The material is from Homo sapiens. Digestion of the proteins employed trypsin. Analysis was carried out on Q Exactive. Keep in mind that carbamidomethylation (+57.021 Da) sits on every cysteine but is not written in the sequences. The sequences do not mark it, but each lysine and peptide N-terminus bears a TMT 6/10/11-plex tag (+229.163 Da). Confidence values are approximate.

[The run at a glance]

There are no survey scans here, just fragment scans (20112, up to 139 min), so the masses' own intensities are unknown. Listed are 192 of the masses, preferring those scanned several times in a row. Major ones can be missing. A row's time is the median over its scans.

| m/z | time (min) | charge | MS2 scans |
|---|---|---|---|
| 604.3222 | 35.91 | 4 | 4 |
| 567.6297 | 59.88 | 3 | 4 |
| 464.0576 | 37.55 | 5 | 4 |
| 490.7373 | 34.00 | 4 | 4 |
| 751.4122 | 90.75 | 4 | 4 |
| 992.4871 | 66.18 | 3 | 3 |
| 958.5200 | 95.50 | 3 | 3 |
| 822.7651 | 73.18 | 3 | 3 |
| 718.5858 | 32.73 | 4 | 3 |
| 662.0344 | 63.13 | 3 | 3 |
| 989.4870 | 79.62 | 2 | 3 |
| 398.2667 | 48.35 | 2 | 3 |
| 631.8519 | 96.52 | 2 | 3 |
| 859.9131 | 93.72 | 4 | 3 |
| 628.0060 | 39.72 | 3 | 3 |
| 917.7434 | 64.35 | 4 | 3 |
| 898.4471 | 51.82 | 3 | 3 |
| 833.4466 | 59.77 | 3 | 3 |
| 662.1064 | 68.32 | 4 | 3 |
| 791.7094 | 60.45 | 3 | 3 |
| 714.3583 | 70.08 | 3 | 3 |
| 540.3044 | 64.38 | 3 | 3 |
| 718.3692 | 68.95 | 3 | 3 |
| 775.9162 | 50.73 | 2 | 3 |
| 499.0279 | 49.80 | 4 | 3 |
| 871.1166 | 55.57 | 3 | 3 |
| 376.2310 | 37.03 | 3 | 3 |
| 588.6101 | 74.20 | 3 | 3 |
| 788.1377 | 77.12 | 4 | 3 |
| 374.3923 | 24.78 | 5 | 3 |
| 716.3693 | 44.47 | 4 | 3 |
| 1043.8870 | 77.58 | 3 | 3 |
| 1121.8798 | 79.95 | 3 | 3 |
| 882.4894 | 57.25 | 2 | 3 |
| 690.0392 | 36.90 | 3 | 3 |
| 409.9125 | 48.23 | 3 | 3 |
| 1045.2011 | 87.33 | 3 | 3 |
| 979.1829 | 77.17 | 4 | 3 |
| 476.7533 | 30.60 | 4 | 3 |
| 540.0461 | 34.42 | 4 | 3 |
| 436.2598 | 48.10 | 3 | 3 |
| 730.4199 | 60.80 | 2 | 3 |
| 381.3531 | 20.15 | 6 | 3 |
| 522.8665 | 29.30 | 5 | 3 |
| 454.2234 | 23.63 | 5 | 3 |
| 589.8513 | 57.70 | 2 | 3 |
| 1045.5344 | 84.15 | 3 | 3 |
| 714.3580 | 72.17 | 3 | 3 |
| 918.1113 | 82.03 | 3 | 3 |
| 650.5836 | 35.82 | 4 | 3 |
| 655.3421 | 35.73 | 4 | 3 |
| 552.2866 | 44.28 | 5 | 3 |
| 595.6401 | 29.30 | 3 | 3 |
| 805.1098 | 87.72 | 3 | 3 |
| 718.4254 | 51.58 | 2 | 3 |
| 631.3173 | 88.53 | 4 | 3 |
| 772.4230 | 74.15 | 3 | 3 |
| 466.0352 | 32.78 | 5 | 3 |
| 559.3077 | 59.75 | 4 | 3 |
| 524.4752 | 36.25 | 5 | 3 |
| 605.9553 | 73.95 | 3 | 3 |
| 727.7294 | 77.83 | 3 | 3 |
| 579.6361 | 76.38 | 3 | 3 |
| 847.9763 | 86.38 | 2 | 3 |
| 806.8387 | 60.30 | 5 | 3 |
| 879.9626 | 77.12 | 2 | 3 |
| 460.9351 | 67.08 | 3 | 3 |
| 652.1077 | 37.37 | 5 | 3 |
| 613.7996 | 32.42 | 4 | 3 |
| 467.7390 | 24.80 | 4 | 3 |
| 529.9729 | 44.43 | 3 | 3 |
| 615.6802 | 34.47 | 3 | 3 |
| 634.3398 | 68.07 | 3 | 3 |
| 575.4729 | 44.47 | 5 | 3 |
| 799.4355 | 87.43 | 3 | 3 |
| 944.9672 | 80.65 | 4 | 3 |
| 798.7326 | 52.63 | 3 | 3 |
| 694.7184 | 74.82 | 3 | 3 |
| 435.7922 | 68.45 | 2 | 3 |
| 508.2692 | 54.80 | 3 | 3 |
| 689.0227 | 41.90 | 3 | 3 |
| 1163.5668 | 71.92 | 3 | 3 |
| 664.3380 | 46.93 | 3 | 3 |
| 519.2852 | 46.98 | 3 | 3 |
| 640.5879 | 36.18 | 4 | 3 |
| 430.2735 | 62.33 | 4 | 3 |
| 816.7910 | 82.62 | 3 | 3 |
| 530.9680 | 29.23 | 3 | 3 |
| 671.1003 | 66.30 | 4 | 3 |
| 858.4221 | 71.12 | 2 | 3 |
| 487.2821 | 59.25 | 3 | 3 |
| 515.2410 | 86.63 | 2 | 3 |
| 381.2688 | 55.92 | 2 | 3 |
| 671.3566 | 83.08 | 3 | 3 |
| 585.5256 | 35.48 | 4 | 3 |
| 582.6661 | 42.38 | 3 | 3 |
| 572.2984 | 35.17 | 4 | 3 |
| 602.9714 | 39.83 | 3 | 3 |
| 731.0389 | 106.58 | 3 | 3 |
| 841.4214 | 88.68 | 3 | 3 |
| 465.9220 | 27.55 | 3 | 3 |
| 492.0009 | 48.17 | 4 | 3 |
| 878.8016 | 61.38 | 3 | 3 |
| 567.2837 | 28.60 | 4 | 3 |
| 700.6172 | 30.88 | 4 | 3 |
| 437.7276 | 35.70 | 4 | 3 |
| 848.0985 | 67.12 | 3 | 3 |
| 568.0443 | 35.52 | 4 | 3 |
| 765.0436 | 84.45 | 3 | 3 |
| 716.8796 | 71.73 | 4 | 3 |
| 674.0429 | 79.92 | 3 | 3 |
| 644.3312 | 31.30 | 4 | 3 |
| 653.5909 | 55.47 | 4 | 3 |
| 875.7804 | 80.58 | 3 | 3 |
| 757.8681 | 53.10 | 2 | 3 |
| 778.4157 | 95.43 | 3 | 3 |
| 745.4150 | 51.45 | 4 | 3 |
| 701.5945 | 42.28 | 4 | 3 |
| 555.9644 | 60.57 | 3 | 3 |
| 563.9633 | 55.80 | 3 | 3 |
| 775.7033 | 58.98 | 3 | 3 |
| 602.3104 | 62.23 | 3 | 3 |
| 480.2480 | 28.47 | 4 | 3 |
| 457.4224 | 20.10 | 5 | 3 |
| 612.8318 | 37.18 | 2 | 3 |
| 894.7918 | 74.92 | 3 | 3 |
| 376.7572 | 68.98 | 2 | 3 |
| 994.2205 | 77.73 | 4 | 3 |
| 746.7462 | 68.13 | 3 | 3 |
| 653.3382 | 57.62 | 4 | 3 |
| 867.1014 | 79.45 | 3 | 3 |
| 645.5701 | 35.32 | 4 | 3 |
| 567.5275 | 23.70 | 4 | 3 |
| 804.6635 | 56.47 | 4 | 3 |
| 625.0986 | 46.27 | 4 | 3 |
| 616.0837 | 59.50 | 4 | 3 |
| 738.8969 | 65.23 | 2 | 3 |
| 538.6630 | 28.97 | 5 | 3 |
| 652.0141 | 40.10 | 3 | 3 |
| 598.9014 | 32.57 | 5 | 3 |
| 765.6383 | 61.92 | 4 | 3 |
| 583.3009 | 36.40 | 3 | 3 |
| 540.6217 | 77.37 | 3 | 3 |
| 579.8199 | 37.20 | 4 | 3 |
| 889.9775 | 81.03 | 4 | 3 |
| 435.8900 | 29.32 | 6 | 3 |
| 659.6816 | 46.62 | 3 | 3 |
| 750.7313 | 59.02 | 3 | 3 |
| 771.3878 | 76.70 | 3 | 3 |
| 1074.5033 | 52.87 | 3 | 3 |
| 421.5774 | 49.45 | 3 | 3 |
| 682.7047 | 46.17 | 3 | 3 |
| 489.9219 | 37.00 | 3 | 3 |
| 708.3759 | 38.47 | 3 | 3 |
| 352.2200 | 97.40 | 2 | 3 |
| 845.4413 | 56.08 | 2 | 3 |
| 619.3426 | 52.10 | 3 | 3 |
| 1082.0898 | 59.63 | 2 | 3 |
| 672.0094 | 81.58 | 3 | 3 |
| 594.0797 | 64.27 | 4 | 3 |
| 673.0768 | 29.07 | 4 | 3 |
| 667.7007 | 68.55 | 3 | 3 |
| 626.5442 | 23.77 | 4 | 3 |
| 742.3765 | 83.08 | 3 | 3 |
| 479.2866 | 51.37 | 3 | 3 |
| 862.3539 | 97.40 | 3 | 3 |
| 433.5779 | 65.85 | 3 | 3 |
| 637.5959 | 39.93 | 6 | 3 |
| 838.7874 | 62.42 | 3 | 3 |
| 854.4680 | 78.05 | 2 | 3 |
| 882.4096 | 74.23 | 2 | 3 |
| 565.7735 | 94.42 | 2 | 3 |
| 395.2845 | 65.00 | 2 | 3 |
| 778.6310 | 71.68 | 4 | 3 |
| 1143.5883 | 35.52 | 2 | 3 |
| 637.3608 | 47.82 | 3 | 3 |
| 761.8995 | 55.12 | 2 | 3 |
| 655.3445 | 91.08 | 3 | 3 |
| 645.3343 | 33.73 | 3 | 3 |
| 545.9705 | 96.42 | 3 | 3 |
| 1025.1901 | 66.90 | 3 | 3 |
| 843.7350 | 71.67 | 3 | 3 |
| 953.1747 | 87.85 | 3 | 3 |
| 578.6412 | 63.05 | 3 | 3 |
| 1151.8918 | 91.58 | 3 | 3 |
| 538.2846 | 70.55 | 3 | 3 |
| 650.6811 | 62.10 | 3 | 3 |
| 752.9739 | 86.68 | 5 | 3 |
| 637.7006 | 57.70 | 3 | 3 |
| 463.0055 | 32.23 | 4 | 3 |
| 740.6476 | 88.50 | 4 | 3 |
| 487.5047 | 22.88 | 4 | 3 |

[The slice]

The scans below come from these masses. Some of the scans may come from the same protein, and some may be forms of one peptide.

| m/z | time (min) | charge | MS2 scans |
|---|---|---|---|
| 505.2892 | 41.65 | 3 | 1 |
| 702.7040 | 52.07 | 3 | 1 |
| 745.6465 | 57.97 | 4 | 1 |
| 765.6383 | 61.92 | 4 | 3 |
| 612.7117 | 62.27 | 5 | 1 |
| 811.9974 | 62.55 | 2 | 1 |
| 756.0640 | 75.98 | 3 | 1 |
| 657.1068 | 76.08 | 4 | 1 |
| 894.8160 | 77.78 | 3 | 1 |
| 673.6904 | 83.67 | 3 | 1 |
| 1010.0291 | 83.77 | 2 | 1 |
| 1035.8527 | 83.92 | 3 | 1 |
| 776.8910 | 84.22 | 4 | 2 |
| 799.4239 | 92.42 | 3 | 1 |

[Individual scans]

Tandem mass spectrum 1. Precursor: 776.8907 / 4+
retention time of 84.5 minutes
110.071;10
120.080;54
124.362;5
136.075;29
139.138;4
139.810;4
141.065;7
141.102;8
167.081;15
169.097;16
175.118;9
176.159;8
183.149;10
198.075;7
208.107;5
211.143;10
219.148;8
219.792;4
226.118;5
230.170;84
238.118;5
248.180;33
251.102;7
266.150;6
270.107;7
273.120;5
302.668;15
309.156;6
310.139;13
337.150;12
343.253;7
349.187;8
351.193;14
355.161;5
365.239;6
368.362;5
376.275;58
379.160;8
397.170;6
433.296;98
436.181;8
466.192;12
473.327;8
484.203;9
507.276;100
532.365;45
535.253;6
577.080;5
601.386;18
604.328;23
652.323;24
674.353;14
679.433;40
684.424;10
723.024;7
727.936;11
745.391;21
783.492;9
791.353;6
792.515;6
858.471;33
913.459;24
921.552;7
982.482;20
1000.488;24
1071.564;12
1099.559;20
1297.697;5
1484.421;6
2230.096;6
Sequence: YGGPPPDSVYSGQQPS[+79.9663]VGTEIFVGK
Confidence in the match: 0.30
Could also be: YGGPPPDSVYS[+79.9663]GQQPSVGTEIFVGK 0.25; YGGPPPDSVY[+79.9663]SGQQPSVGTEIFVGK 0.20; YGGPPPDSVYSGQQPSVGT[+79.9663]EIFVGK 0.15
Too few site-determining ions to place the modification firmly.
Source protein: Heterogeneous nuclear ribonucleoprotein Q (SYNCRIP, O60506)
Explained peaks under the best match:
- 120.080: Imm-F
- 136.075: Imm-Y
- 226.118: int QP
- 230.170: intact tag
- 251.102: int YS
- 273.120: int SGQ
- 309.156: int GGPP
- 310.139: int PPD
- 349.187: int GPPP
- 365.239: a1
- 376.275: y1
- 397.170: int PPDS
- 433.296: y2
- 436.181: int YSGQ
- 507.276: b3
- 532.365: y3
- 604.328: b4
- 679.433: y4
- 792.515: y5
- 913.459: b7
- 921.552: y6
- 982.482: b8-H2O
- 1000.488: b8
- 1071.564: a9
- 1099.559: b9

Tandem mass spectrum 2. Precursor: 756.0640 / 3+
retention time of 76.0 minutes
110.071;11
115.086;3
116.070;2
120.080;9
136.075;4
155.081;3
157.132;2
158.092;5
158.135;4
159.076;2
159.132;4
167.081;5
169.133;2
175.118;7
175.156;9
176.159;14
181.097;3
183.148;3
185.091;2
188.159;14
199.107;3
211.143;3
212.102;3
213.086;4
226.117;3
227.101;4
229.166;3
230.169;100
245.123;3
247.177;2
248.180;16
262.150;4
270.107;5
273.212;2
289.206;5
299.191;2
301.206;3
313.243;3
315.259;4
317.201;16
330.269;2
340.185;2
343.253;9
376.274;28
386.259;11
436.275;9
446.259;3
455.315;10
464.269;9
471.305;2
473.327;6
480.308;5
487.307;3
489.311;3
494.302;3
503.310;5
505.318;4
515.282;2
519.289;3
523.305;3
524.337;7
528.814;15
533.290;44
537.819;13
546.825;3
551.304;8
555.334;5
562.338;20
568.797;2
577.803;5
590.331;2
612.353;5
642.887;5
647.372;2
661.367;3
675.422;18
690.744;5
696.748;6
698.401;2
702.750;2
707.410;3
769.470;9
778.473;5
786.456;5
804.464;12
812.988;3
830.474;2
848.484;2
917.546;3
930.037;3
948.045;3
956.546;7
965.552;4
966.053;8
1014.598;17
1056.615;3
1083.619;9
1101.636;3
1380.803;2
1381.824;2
Sequence: SFS[+79.9663]PKS[+79.9663]PLELGEK
Confidence in the match: 0.99
Source protein: NGFI-A-binding protein 2 (NAB2, Q15742)
Explained peaks:
- 120.080: Imm-F
- 230.169: intact tag
- 289.206: a1
- 317.201: b1
- 340.185: int PLE
- 376.274: y1
- 436.275: a2
- 446.259: b2-H2O
- 464.269: b2
- 487.307: y2-H2O
- 494.302: b5-H3PO4(2+)
- 505.318: y2
- 533.290: b3-H3PO4
- 562.338: y3
- 577.803: b6-H3PO4(2+)
- 675.422: y4
- 769.470: y10-H3PO4(2+)
- 786.456: y5-H2O
- 804.464: y5
- 917.546: y6
- 1014.598: y7
- 1083.619: y8-H3PO4

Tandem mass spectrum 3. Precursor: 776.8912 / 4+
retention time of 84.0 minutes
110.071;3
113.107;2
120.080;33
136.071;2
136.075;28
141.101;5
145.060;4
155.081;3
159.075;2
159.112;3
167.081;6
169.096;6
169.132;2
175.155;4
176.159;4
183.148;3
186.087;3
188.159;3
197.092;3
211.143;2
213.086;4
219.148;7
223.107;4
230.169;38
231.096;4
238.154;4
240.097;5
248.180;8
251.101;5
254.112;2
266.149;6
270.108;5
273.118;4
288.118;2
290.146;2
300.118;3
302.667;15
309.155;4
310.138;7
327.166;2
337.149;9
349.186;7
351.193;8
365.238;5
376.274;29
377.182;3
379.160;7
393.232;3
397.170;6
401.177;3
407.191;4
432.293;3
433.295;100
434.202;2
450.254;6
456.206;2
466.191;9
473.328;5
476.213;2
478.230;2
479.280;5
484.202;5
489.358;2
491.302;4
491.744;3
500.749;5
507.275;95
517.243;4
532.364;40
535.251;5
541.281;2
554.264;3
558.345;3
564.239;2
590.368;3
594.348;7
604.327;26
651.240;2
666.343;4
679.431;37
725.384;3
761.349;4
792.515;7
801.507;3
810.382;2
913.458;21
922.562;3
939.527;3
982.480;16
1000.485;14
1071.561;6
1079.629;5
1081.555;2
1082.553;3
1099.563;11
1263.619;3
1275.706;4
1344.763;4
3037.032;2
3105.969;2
Sequence: YGGPPPDSVYSGQQPS[+79.9663]VGTEIFVGK
Confidence in the match: 0.50
Could also be: YGGPPPDSVYS[+79.9663]GQQPSVGTEIFVGK 0.35; YGGPPPDSVY[+79.9663]SGQQPSVGTEIFVGK 0.15
Too few site-determining ions to place the modification firmly.
Source protein: Heterogeneous nuclear ribonucleoprotein Q (SYNCRIP, O60506)
Explained peaks under the best match:
- 120.080: Imm-F
- 136.075: Imm-Y
- 145.060: int SG
- 155.081: int GP
- 159.075: int GT
- 186.087: int GQ
- 213.086: int PD
- 223.107: int YS-CO
- 230.169: intact tag
- 231.096: int TE
- 251.101: int YS
- 270.108: int GTE-H2O
- 273.118: int SGQ
- 288.118: int GTE
- 300.118: int PDS
- 309.155: int GGPP
- 310.138: int PPD
- 349.186: int GPPP
- 365.238: a1
- 376.274: y1
- 393.232: b1
- 397.170: int PPDS
- 401.177: int SGQQ
- 407.191: int PPPD
- 433.295: y2
- 450.254: b2
- 479.280: a3
- 507.275: b3
- 532.364: y3
- 604.327: b4
- 651.240: int PS[+79.9663]VGTE
- 679.431: y4
- 792.515: y5
- 913.458: b7
- 982.480: b8-H2O
- 1000.485: b8
- 1071.561: a9
- 1079.629: y8
- 1081.555: b9-H2O
- 1082.553: b9-H2O 13C
- 1099.563: b9
- 1344.763: y11-H3PO4

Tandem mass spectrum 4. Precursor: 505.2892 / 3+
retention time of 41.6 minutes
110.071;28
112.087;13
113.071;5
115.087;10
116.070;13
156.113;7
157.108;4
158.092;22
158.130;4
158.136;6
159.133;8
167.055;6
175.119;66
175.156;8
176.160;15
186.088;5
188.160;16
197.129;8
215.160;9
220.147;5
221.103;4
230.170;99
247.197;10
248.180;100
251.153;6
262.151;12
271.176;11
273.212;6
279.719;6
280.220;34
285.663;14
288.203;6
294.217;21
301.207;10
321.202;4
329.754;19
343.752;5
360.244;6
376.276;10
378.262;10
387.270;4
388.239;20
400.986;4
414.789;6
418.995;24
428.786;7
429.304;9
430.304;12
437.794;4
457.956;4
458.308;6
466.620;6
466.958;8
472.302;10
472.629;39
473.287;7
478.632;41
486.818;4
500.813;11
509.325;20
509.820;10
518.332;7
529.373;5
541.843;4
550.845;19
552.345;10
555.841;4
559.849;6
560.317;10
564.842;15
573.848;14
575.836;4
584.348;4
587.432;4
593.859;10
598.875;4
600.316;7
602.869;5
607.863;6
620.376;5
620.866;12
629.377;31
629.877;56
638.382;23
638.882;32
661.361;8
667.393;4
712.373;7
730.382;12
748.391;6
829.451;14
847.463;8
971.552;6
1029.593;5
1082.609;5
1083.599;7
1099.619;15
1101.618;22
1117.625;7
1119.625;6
Sequence: KVS[+79.9663]TSGQIR
Confidence in the match: 0.90
Could also be: KVST[+79.9663]SGQIR 0.05
Too few site-determining ions to place the modification firmly.
Source protein: Diacylglycerol kinase delta (DGKD, Q16760) (or a close relative)
Explained peaks under the best match:
- 112.087: Imm-R-NH3
- 157.108: y1-H2O
- 158.092: y1-NH3
- 175.119: y1
- 230.170: intact tag
- 271.176: y2-NH3
- 288.203: y2
- 294.217: b1(2+)
- 343.752: b2(2+)
- 378.262: b3-H3PO4(2+)
- 428.786: b4-H3PO4(2+)
- 472.302: b5-H3PO4(2+)
- 472.629: precursor-H3PO4(3+)
- 473.287: y4
- 500.813: b6-H3PO4(2+)
- 560.317: y5
- 564.842: b7-H3PO4(2+)
- 587.432: b1
- 661.361: y6
- 730.382: y7-H3PO4
- 829.451: y8-H3PO4

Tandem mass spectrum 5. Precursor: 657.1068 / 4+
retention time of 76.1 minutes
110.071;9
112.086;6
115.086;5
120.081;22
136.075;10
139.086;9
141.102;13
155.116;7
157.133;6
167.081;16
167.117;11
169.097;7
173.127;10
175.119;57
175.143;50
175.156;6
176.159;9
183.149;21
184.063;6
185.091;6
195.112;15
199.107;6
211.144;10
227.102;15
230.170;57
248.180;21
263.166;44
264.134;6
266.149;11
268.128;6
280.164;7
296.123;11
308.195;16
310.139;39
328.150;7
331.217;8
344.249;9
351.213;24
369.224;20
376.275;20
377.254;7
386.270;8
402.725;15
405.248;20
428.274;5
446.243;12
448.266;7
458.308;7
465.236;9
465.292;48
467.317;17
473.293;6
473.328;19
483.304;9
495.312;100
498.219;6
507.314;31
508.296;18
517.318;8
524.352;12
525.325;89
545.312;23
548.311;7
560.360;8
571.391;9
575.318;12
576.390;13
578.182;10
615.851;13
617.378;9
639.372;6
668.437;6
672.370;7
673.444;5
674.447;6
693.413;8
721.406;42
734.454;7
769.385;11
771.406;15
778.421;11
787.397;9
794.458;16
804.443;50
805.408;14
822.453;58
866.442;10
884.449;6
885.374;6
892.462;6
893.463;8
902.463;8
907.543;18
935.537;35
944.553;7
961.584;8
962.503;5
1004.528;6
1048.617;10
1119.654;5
Sequence: PPAPETLLAPPPLPST[+79.9663]PDPPRR
Confidence in the match: 0.50
Could also be: PPAPETLLAPPPLPS[+79.9663]TPDPPRR 0.45
Too few site-determining ions to place the modification firmly.
Source protein: Proline and serine-rich protein 2 (PROSER2, Q86WR7)
Explained peaks under the best match:
- 112.086: Imm-R-NH3
- 175.119: y1
- 230.170: intact tag
- 263.166: y4(2+)
- 266.149: int PAP
- 308.195: int PPL
- 310.139: int PDP
- 328.150: int PET
- 331.217: y2
- 351.213: int PPR
- 405.248: int PPPL
- 428.274: y3
- 467.317: a3
- 495.312: b3
- 507.314: y4-H2O
- 508.296: y4-NH3
- 525.325: y4
- 578.182: int PST[+79.9663]PD
- 693.413: a5
- 721.406: b5
- 794.458: a6
- 804.443: b6-H2O
- 822.453: b6
- 893.463: y16-H2O(2+)
- 907.543: a7
- 935.537: b7
- 1004.528: y9-H3PO4
- 1048.617: b8
- 1119.654: b9

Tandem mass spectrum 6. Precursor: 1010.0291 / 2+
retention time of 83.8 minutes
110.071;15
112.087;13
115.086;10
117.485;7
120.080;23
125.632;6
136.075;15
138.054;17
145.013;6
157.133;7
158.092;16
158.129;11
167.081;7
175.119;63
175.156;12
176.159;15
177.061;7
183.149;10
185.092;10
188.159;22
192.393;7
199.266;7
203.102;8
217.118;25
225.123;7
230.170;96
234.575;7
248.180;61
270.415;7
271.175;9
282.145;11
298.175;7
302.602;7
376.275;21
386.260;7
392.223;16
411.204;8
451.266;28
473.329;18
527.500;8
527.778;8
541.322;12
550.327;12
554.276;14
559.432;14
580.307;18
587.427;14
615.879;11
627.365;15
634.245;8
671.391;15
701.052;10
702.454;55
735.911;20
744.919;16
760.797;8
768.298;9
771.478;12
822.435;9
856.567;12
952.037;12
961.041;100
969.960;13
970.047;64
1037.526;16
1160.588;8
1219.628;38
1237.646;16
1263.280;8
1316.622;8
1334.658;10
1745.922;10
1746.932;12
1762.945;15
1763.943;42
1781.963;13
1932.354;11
Sequence: KDS[+79.9663]LSQLEEYLR
Confidence in the match: 0.95
Source protein: Katanin-interacting protein (KATNIP, O60303)
Explained peaks:
- 112.087: Imm-R-NH3
- 136.075: Imm-Y
- 158.092: y1-NH3
- 175.119: y1
- 230.170: intact tag
- 271.175: y2-NH3
- 451.266: y3
- 550.327: b6-H3PO4(2+)
- 559.432: a1
- 580.307: y4
- 587.427: b1
- 671.391: b8-H3PO4(2+)
- 702.454: b2
- 735.911: b9-H3PO4(2+)
- 771.478: b3-H3PO4
- 822.435: y6
- 961.041: precursor-H3PO4(2+)
- 1037.526: y8
- 1219.628: y10-H3PO4
- 1334.658: y11-H3PO4

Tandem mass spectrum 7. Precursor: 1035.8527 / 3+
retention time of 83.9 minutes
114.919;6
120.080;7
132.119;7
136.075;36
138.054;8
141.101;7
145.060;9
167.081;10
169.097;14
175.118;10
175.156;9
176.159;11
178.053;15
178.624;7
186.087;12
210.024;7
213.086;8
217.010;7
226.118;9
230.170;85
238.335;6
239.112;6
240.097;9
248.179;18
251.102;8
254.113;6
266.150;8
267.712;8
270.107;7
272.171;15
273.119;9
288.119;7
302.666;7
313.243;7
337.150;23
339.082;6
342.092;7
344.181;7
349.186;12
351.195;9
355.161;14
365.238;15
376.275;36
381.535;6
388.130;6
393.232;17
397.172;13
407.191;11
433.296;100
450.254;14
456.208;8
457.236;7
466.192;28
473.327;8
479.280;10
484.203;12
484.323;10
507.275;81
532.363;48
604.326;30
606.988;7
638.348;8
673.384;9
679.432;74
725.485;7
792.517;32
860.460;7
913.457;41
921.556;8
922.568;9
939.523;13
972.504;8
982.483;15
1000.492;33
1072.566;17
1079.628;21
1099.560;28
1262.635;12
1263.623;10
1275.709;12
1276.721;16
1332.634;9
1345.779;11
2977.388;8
Sequence: YGGPPPDSVYSGQQPS[+79.9663]VGTEIFVGK via the M+1 peak
Confidence in the match: 0.80
Could also be: YGGPPPDSVYS[+79.9663]GQQPSVGTEIFVGK via the M+1 peak 0.15
Too few site-determining ions to place the modification firmly.
Source protein: Heterogeneous nuclear ribonucleoprotein Q (SYNCRIP, O60506)
Explained peaks under the best match:
- 120.080: Imm-F
- 136.075: Imm-Y
- 145.060: int SG
- 186.087: int GQ
- 213.086: int PD
- 226.118: int QP
- 230.170: intact tag
- 251.102: int YS
- 270.107: int GTE-H2O
- 273.119: int SGQ
- 288.119: int GTE
- 344.181: int TEI
- 349.186: int GPPP
- 365.238: a1
- 376.275: y1
- 393.232: b1
- 397.172: int PPDS
- 407.191: int PPPD
- 433.296: y2
- 450.254: b2
- 479.280: a3
- 507.275: b3
- 532.363: y3
- 604.326: b4
- 679.432: y4
- 792.517: y5
- 913.457: b7
- 921.556: y6
- 982.483: b8-H2O
- 1000.492: b8
- 1079.628: y8
- 1099.560: b9

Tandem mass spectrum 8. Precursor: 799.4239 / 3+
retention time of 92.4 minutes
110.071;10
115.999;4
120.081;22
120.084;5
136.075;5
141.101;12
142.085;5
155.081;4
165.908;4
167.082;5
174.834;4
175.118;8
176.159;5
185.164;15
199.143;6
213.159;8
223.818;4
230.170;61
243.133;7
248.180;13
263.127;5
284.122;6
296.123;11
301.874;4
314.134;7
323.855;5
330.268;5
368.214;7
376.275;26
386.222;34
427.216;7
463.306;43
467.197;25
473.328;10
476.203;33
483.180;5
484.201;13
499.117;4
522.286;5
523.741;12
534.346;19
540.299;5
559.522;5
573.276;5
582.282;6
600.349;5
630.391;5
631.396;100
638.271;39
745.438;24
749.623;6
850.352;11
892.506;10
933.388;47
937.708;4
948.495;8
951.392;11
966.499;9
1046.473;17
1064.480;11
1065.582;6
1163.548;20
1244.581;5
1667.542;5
Sequence: SS[+79.9663]PGPDTLVVLEFNPASK
Confidence in the match: 0.90
Could also be: S[+79.9663]SPGPDTLVVLEFNPASK 0.05
Too few site-determining ions to place the modification firmly.
Source protein: Katanin-interacting protein (KATNIP, O60303)
Explained peaks under the best match:
- 120.081: Imm-F
- 155.081: int PG
- 185.164: int LV-CO
- 199.143: int VV
- 213.159: int LV
- 230.170: intact tag
- 243.133: int LE
- 296.123: int PDT-H2O
- 314.134: int PDT
- 376.275: y1
- 386.222: b2-H3PO4
- 427.216: int PDTL
- 463.306: y2
- 484.201: b2
- 534.346: y3
- 540.299: b4-H3PO4
- 631.396: y4
- 638.271: b4
- 745.438: y5
- 850.352: b6
- 892.506: y6
- 933.388: b7-H2O
- 951.392: b7
- 966.499: b8-H3PO4
- 1046.473: b8-H2O
- 1064.480: b8
- 1065.582: b9-H3PO4
- 1163.548: b9

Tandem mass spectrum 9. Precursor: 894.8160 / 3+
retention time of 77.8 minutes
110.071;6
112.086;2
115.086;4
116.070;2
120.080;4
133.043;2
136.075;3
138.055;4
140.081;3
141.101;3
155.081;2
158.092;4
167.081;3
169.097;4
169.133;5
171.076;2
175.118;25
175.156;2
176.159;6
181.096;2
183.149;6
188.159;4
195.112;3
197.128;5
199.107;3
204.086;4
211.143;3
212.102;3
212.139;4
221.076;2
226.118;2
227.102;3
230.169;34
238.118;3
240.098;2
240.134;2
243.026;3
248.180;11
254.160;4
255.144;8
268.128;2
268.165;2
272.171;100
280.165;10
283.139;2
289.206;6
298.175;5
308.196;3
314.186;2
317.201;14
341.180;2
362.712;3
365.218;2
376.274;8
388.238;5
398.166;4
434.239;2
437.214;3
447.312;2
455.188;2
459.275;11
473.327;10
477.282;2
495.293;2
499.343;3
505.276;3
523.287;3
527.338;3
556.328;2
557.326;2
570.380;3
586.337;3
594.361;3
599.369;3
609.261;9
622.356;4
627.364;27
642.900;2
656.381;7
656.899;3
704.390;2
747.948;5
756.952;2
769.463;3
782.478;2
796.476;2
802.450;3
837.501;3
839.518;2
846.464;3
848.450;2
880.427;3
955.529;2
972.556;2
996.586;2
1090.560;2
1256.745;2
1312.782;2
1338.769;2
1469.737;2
Sequence: SPLELGEKLS[+79.9663]PLPGGPGAGDPR
Confidence in the match: 0.99
Source protein: NGFI-A-binding protein 2 (NAB2, Q15742)
Explained peaks:
- 112.086: Imm-R-NH3
- 158.092: y1-NH3
- 175.118: y1
- 212.102: int PGG
- 226.118: int PGA
- 230.169: intact tag
- 254.160: y2-H2O
- 255.144: y2-NH3
- 268.165: int LPG
- 272.171: y2
- 283.139: int GPGA
- 289.206: a1
- 308.196: int PLP
- 317.201: b1
- 365.218: int PLPG
- 398.166: int PGAGD
- 437.214: int PGGPGA
- 499.343: a3
- 527.338: b3
- 656.381: b4
- 656.899: b8(2+)
- 747.948: b10-H3PO4(2+)
- 769.463: b5
- 796.476: b11-H3PO4(2+)
- 880.427: y10
- 955.529: b7
- 1090.560: y12
- 1312.782: b8

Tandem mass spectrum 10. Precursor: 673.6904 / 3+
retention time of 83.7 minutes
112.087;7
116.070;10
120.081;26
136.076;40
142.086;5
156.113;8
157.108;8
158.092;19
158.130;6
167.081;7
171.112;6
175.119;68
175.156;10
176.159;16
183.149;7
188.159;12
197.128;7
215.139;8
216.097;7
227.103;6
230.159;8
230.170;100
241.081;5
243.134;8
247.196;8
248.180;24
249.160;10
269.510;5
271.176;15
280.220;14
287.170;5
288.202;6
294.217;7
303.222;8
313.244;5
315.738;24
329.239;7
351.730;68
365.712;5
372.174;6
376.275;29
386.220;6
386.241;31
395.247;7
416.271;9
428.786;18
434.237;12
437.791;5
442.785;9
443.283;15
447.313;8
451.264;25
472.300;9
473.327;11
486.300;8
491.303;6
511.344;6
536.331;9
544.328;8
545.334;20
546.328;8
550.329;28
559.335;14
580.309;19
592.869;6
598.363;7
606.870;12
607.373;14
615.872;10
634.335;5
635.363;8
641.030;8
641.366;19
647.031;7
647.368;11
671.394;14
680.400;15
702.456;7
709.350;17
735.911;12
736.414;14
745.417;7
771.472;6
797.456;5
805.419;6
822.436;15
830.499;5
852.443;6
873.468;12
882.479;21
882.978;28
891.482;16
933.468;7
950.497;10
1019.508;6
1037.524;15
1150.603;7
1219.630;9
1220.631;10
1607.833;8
Same neutral mass as scan 6, in a different charge state and at about the same time. The peaks in common include scan 6's b2, y1, y3, y4, y6 and y8.
Sequence: KDS[+79.9663]LSQLEEYLR
Confidence in the match: 0.99
Source protein: Katanin-interacting protein (KATNIP, O60303)
Explained peaks:
- 112.087: Imm-R-NH3
- 136.076: Imm-Y
- 157.108: y1-H2O
- 158.092: y1-NH3
- 175.119: y1
- 230.170: intact tag
- 271.176: y2-NH3
- 288.202: y2
- 294.217: b1(2+)
- 351.730: b2(2+)
- 372.174: int LEE
- 386.241: b3-H3PO4(2+)
- 434.237: y3-NH3
- 442.785: b4-H3PO4(2+)
- 451.264: y3
- 486.300: b5-H3PO4(2+)
- 550.329: b6-H3PO4(2+)
- 580.309: y4
- 606.870: b7-H3PO4(2+)
- 607.373: b7-H3PO4(2+) 13C
- 641.030: precursor-H3PO4(3+)
- 671.394: b8-H3PO4(2+)
- 702.456: b2
- 709.350: y5
- 735.911: b9-H3PO4(2+)
- 736.414: b9-H3PO4(2+) 13C
- 771.472: b3-H3PO4
- 805.419: y6-NH3
- 822.436: y6
- 933.468: y7-NH3
- 950.497: y7
- 1019.508: y8-H2O
- 1037.524: y8
- 1150.603: y9
- 1219.630: y10-H3PO4
- 1220.631: y10-H3PO4 13C

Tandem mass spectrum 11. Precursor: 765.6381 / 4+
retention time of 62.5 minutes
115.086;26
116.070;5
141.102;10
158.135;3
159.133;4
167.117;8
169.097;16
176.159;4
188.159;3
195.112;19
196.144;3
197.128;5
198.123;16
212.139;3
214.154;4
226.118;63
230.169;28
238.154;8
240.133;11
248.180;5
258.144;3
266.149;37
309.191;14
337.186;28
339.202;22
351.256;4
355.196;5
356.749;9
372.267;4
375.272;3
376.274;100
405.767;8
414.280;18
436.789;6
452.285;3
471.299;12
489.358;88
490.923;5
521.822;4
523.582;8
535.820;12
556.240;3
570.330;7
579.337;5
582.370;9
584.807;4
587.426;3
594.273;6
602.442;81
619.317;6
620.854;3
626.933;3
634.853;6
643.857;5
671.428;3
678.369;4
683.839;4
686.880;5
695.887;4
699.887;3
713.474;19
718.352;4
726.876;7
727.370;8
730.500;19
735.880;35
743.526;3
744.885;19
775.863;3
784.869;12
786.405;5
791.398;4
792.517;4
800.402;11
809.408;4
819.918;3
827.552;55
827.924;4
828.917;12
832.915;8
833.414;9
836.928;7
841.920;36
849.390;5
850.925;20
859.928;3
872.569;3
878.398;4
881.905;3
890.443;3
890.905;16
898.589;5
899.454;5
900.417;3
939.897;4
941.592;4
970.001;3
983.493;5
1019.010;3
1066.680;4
Sequence: KRES[+79.9663]ESESDET[+79.9663]PPAAPQLIK
Confidence in the match: 0.40
Could also be: KRES[+79.9663]ESES[+79.9663]DETPPAAPQLIK 0.30; KRES[+79.9663]ES[+79.9663]ESDETPPAAPQLIK 0.25
Too few site-determining ions to place the modification firmly.
Source protein: H/ACA ribonucleoprotein complex subunit DKC1 (DKC1, O60832)
Explained peaks under the best match:
- 141.102: int PA-CO
- 167.117: int PP-CO
- 169.097: int PA
- 195.112: int PP
- 198.123: int PQ-CO
- 226.118: int PQ
- 230.169: intact tag
- 240.133: int PAA
- 266.149: int PPA
- 337.186: int PPAA
- 339.202: int PQL
- 372.267: b2(2+)
- 376.274: y1
- 405.767: y5-NH3(2+)
- 414.280: y5(2+)
- 436.789: b3(2+)
- 452.285: int PQLI
- 471.299: b4-H3PO4(2+)
- 489.358: y2
- 535.820: b5-H3PO4(2+)
- 579.337: b6-H3PO4(2+)
- 582.370: y9(2+)
- 584.807: b5(2+)
- 587.426: b1
- 602.442: y3
- 619.317: b6-H2O(2+)
- 643.857: b7-H3PO4(2+)
- 683.839: b7-H2O(2+)
- 713.474: y4-NH3
- 730.500: y4
- 743.526: b2
- 744.885: b9-H3PO4(2+)
- 784.869: b9-H2O(2+)
- 786.405: y12-NH3(2+)
- 809.408: b10-H3PO4(2+)
- 827.552: y5
- 849.390: b10-H2O(2+)
- 872.569: b3
- 898.589: y6
- 939.897: b11-H2O(2+)
- 941.592: b4-H3PO4
- 1066.680: y8

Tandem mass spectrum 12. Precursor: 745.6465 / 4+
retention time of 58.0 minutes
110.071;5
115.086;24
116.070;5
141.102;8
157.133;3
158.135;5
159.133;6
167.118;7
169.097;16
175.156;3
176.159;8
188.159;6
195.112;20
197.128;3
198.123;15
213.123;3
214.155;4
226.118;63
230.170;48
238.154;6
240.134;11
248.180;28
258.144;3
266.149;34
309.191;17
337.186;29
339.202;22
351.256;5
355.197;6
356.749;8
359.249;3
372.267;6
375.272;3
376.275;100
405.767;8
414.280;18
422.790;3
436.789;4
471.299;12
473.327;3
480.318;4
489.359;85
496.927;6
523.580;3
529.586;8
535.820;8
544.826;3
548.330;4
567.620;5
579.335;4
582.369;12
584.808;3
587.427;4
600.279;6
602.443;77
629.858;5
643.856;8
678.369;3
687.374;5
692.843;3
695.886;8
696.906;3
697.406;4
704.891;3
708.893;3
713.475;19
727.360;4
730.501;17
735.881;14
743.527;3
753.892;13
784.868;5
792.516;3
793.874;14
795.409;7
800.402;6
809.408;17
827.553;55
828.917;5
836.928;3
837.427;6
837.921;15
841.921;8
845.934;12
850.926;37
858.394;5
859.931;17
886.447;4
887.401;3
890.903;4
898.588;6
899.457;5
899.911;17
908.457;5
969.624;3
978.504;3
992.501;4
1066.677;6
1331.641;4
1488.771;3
Sequence: KRES[+79.9663]ESESDETPPAAPQLIK
Confidence in the match: 0.99
Source protein: H/ACA ribonucleoprotein complex subunit DKC1 (DKC1, O60832)
Explained peaks:
- 141.102: int PA-CO
- 167.118: int PP-CO
- 169.097: int PA
- 195.112: int PP
- 198.123: int PQ-CO
- 226.118: int PQ
- 230.170: intact tag
- 240.134: int PAA
- 266.149: int PPA
- 337.186: int PPAA
- 339.202: int PQL
- 359.249: y1-NH3
- 372.267: b2(2+)
- 376.275: y1
- 405.767: y5-NH3(2+)
- 414.280: y5(2+)
- 436.789: b3(2+)
- 471.299: b4-H3PO4(2+)
- 489.359: y2
- 529.586: b9(3+)
- 535.820: b5-H3PO4(2+)
- 579.335: b6-H3PO4(2+)
- 582.369: y9(2+)
- 584.808: b5(2+)
- 587.427: b1
- 602.443: y3
- 643.856: b7-H3PO4(2+)
- 687.374: b8-H3PO4(2+)
- 692.843: b7(2+)
- 713.475: y4-NH3
- 727.360: b8-H2O(2+)
- 730.501: y4
- 743.527: b2
- 784.868: b9-H2O(2+)
- 793.874: b9(2+)
- 809.408: b10-H3PO4(2+)
- 827.553: y5
- 858.394: b10(2+)
- 859.931: b11-H3PO4(2+)
- 898.588: y6
- 899.911: b11-H2O(2+)
- 908.457: b12-H3PO4(2+)
- 969.624: y7
- 992.501: b14-H3PO4(2+)
- 1066.677: y8
- 1488.771: b9-H3PO4

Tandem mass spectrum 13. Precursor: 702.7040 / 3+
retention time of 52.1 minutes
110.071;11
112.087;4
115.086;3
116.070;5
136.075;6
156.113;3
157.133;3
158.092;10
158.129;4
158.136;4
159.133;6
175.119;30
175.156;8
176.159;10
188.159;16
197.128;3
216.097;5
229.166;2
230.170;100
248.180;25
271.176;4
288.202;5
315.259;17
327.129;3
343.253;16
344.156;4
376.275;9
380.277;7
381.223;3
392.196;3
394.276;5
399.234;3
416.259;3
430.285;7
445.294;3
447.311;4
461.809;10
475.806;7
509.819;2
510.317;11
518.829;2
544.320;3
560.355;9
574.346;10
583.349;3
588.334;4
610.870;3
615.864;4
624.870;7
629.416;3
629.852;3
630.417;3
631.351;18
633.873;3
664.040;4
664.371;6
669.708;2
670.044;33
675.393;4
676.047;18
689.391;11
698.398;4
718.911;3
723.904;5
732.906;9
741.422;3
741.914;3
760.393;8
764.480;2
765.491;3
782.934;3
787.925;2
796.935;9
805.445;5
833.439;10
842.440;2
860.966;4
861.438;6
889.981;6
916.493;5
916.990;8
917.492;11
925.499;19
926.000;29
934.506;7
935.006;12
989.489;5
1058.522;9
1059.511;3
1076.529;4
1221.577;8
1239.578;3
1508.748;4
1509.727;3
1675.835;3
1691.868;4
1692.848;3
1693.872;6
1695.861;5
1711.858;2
Sequence: ISKYS[+79.9663]QTESQQIR
Confidence in the match: 0.99
Source protein: Polyamine-transporting ATPase 13A3 (ATP13A3, Q9H7F0)
Explained peaks:
- 112.087: Imm-R-NH3
- 136.075: Imm-Y
- 158.092: y1-NH3
- 175.119: y1
- 230.170: intact tag
- 271.176: y2-NH3
- 288.202: y2
- 315.259: a1
- 343.253: b1
- 344.156: int SQQ
- 394.276: b3(2+)
- 399.234: y3-NH3
- 416.259: y3
- 430.285: b2
- 475.806: b4(2+)
- 510.317: b5-H3PO4(2+)
- 544.320: y4
- 574.346: b6-H3PO4(2+)
- 624.870: b7-H3PO4(2+)
- 631.351: y5
- 670.044: precursor-H3PO4(3+)
- 689.391: b8-H3PO4(2+)
- 732.906: b9-H3PO4(2+)
- 760.393: y6
- 796.935: b10-H3PO4(2+)
- 833.439: y12-H3PO4(2+)
- 860.966: b11-H3PO4(2+)
- 861.438: y7
- 1058.522: y9-H3PO4
- 1221.577: y10-H3PO4

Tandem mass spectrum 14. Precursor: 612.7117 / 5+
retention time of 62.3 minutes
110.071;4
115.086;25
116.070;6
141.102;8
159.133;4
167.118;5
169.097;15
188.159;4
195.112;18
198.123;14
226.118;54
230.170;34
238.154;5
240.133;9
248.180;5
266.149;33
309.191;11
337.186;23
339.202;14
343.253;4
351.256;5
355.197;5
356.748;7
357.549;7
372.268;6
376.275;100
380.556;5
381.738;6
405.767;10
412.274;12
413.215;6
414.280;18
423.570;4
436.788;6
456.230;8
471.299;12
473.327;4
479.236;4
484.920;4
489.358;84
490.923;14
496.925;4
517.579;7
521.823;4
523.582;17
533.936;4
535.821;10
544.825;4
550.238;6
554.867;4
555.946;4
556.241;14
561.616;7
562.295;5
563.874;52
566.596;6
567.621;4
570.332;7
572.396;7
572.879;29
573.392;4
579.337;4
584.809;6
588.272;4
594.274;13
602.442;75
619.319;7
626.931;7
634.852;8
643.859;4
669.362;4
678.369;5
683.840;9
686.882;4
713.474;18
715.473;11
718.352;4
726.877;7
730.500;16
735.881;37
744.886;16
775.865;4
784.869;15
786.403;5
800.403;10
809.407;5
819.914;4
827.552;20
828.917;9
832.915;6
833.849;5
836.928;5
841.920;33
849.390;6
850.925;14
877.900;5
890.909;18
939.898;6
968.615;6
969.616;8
Against scan 12, this peptide measures about 79.97 Da heavier. Recurring here: that scan's b3(2+), b5(2+), y1, y2, y3, y4, y5 and y5(2+). Shifted by that mass, divided by the ion's charge: that scan's b9(3+) to 556.241.
Sequence: KRES[+79.9663]ES[+79.9663]ESDETPPAAPQLIK
Confidence in the match: 0.50
Could also be: KRES[+79.9663]ESESDET[+79.9663]PPAAPQLIK 0.30; KRES[+79.9663]ESES[+79.9663]DETPPAAPQLIK 0.20
Too few site-determining ions to place the modification firmly.
Source protein: H/ACA ribonucleoprotein complex subunit DKC1 (DKC1, O60832)
Explained peaks under the best match:
- 230.170: intact tag
- 240.133: int PAA
- 266.149: int PPA
- 337.186: int PPAA
- 339.202: int PQL
- 372.268: b2(2+)
- 376.275: y1
- 405.767: y5-NH3(2+)
- 414.280: y5(2+)
- 436.788: b3(2+)
- 471.299: b4-H3PO4(2+)
- 489.358: y2
- 535.821: b5-H3PO4(2+)
- 556.241: b9(3+)
- 562.295: int PPAAPQ
- 584.809: b5(2+)
- 602.442: y3
- 619.319: b6-H3PO4(2+)
- 683.840: b7-H3PO4(2+)
- 713.474: y4-NH3
- 730.500: y4
- 784.869: b9-H3PO4(2+)
- 827.552: y5
- 849.390: b10-H3PO4(2+)
- 939.898: b11-H2O(2+)

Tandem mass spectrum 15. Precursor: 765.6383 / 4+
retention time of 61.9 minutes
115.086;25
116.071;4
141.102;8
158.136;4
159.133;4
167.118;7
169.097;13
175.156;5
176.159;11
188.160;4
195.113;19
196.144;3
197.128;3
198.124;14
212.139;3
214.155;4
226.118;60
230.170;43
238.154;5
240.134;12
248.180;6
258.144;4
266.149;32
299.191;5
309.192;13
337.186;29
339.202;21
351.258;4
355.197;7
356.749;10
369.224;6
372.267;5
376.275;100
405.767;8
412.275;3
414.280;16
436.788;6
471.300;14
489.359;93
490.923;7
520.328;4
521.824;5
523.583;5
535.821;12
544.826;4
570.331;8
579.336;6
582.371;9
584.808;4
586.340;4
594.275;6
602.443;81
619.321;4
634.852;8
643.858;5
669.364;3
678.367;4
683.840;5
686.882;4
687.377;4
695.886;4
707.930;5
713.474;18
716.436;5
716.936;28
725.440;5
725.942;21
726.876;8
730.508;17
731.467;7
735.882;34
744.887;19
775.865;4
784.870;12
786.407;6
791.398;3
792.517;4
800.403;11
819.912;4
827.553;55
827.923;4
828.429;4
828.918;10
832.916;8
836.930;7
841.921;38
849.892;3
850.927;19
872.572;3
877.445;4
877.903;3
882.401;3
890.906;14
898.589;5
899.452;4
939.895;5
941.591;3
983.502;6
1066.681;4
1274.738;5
Compared with scan 12, this peptide measures about 79.97 Da heavier. Recurring here: that scan's y2, y3, y4, y5, y5(2+), y6, y8 and y9(2+).
Sequence: KRES[+79.9663]ESESDET[+79.9663]PPAAPQLIK
Confidence in the match: 0.90
Could also be: KRES[+79.9663]ESES[+79.9663]DETPPAAPQLIK 0.05
Too few site-determining ions to place the modification firmly.
Source protein: H/ACA ribonucleoprotein complex subunit DKC1 (DKC1, O60832)
Explained peaks under the best match:
- 141.102: int PA-CO
- 167.118: int PP-CO
- 169.097: int PA
- 195.113: int PP
- 198.124: int PQ-CO
- 226.118: int PQ
- 230.170: intact tag
- 240.134: int PAA
- 266.149: int PPA
- 337.186: int PPAA
- 339.202: int PQL
- 372.267: b2(2+)
- 376.275: y1
- 405.767: y5-NH3(2+)
- 414.280: y5(2+)
- 436.788: b3(2+)
- 471.300: b4-H3PO4(2+)
- 489.359: y2
- 535.821: b5-H3PO4(2+)
- 579.336: b6-H3PO4(2+)
- 582.371: y9(2+)
- 584.808: b5(2+)
- 602.443: y3
- 619.321: b6-H2O(2+)
- 643.858: b7-H3PO4(2+)
- 683.840: b7-H2O(2+)
- 687.377: b8-H3PO4(2+)
- 713.474: y4-NH3
- 730.508: y4
- 744.887: b9-H3PO4(2+)
- 784.870: b9-H2O(2+)
- 827.553: y5
- 872.572: b3
- 898.589: y6
- 939.895: b11-H2O(2+)
- 941.591: b4-H3PO4
- 1066.681: y8

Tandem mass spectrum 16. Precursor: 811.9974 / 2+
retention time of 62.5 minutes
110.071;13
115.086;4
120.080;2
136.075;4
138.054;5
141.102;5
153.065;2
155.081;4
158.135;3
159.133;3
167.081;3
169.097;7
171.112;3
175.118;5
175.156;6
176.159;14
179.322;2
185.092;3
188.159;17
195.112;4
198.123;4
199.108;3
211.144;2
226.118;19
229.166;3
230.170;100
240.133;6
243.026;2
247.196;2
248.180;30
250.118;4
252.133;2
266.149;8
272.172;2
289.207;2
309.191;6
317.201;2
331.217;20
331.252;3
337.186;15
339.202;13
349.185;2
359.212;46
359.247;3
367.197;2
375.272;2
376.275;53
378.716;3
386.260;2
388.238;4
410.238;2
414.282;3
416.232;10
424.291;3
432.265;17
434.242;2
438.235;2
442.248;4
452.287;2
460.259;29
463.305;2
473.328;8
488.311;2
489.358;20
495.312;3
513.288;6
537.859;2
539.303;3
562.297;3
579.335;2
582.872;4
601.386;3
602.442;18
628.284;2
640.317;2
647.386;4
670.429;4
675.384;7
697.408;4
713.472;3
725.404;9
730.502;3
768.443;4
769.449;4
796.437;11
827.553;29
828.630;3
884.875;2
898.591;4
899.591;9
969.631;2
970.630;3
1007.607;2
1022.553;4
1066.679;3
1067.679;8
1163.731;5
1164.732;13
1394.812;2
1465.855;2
Compared with scan 12, the neutral mass is about 1356.58 Da lighter. Shared peaks include scan 12's y2, y3, y4, y5, y5(2+), y6, y7 and y8.
Sequence: ETPPAAPQLIK
Confidence in the match: 0.99
Source protein: H/ACA ribonucleoprotein complex subunit DKC1 (DKC1, O60832)
Explained peaks:
- 230.170: intact tag
- 240.133: int PAA
- 266.149: int PPA
- 331.217: a1
- 337.186: int PPAA
- 339.202: int PQL
- 359.212: b1
- 359.247: y1-NH3
- 367.197: int TPPA
- 376.275: y1
- 410.238: int APQL
- 414.282: y5(2+)
- 432.265: a2
- 434.242: int PPAAP
- 442.248: b2-H2O
- 452.287: int PQLI
- 460.259: b2
- 489.358: y2
- 539.303: b3-H2O
- 562.297: int PPAAPQ
- 602.442: y3
- 697.408: a5
- 713.472: y4-NH3
- 725.404: b5
- 730.502: y4
- 768.443: a6
- 796.437: b6
- 827.553: y5
- 898.591: y6
- 969.631: y7
- 970.630: y7 13C
- 1066.679: y8
- 1163.731: y9

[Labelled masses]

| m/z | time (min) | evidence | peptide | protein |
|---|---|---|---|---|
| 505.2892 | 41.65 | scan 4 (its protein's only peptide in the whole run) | KVS[+79.9663]TSGQIR (site uncertain) | DGKD (or a close relative) (rests on one peptide) |
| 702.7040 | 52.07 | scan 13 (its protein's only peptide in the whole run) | ISKYS[+79.9663]QTESQQIR | ATP13A3 (rests on one peptide) |
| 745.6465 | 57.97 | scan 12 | KRES[+79.9663]ESESDETPPAAPQLIK | DKC1 |
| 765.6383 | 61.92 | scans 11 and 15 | KRES[+79.9663]ESESDET[+79.9663]PPAAPQLIK (site uncertain) | DKC1 |
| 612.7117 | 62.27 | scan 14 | KRES[+79.9663]ES[+79.9663]ESDETPPAAPQLIK (site uncertain) | DKC1 |
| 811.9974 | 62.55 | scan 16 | ETPPAAPQLIK | DKC1 |
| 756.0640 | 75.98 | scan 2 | SFS[+79.9663]PKS[+79.9663]PLELGEK | NAB2 |
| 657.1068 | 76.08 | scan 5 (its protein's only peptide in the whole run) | PPAPETLLAPPPLPST[+79.9663]PDPPRR (site uncertain) | PROSER2 (rests on one peptide) |
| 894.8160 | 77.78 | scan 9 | SPLELGEKLS[+79.9663]PLPGGPGAGDPR | NAB2 |
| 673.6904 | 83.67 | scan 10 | KDS[+79.9663]LSQLEEYLR | KATNIP |
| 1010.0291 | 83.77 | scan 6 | KDS[+79.9663]LSQLEEYLR | KATNIP |
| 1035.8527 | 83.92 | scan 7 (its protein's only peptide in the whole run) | YGGPPPDSVYSGQQPS[+79.9663]VGTEIFVGK via the M+1 peak (site uncertain) | SYNCRIP (rests on one peptide) |
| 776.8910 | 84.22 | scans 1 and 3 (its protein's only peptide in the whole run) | YGGPPPDSVYSGQQPS[+79.9663]VGTEIFVGK (site uncertain) | SYNCRIP (rests on one peptide) |
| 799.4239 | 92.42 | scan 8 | SS[+79.9663]PGPDTLVVLEFNPASK (site uncertain) | KATNIP |

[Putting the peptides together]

- Scans 2 and 9: 2 peptides of NGFI-A-binding protein 2 (NAB2, Q15742). These scans cover residues 157-183 of its 525 residues.
- Scans 6, 8 and 10: 2 peptides of Katanin-interacting protein (KATNIP, O60303). These scans cover residues 252-269 and 689-700 of its 1618 residues.
- Scans 11, 12, 14, 15 and 16: 2 peptides of H/ACA ribonucleoprotein complex subunit DKC1 (DKC1, O60832). These scans cover residues 448-467 of its 514 residues.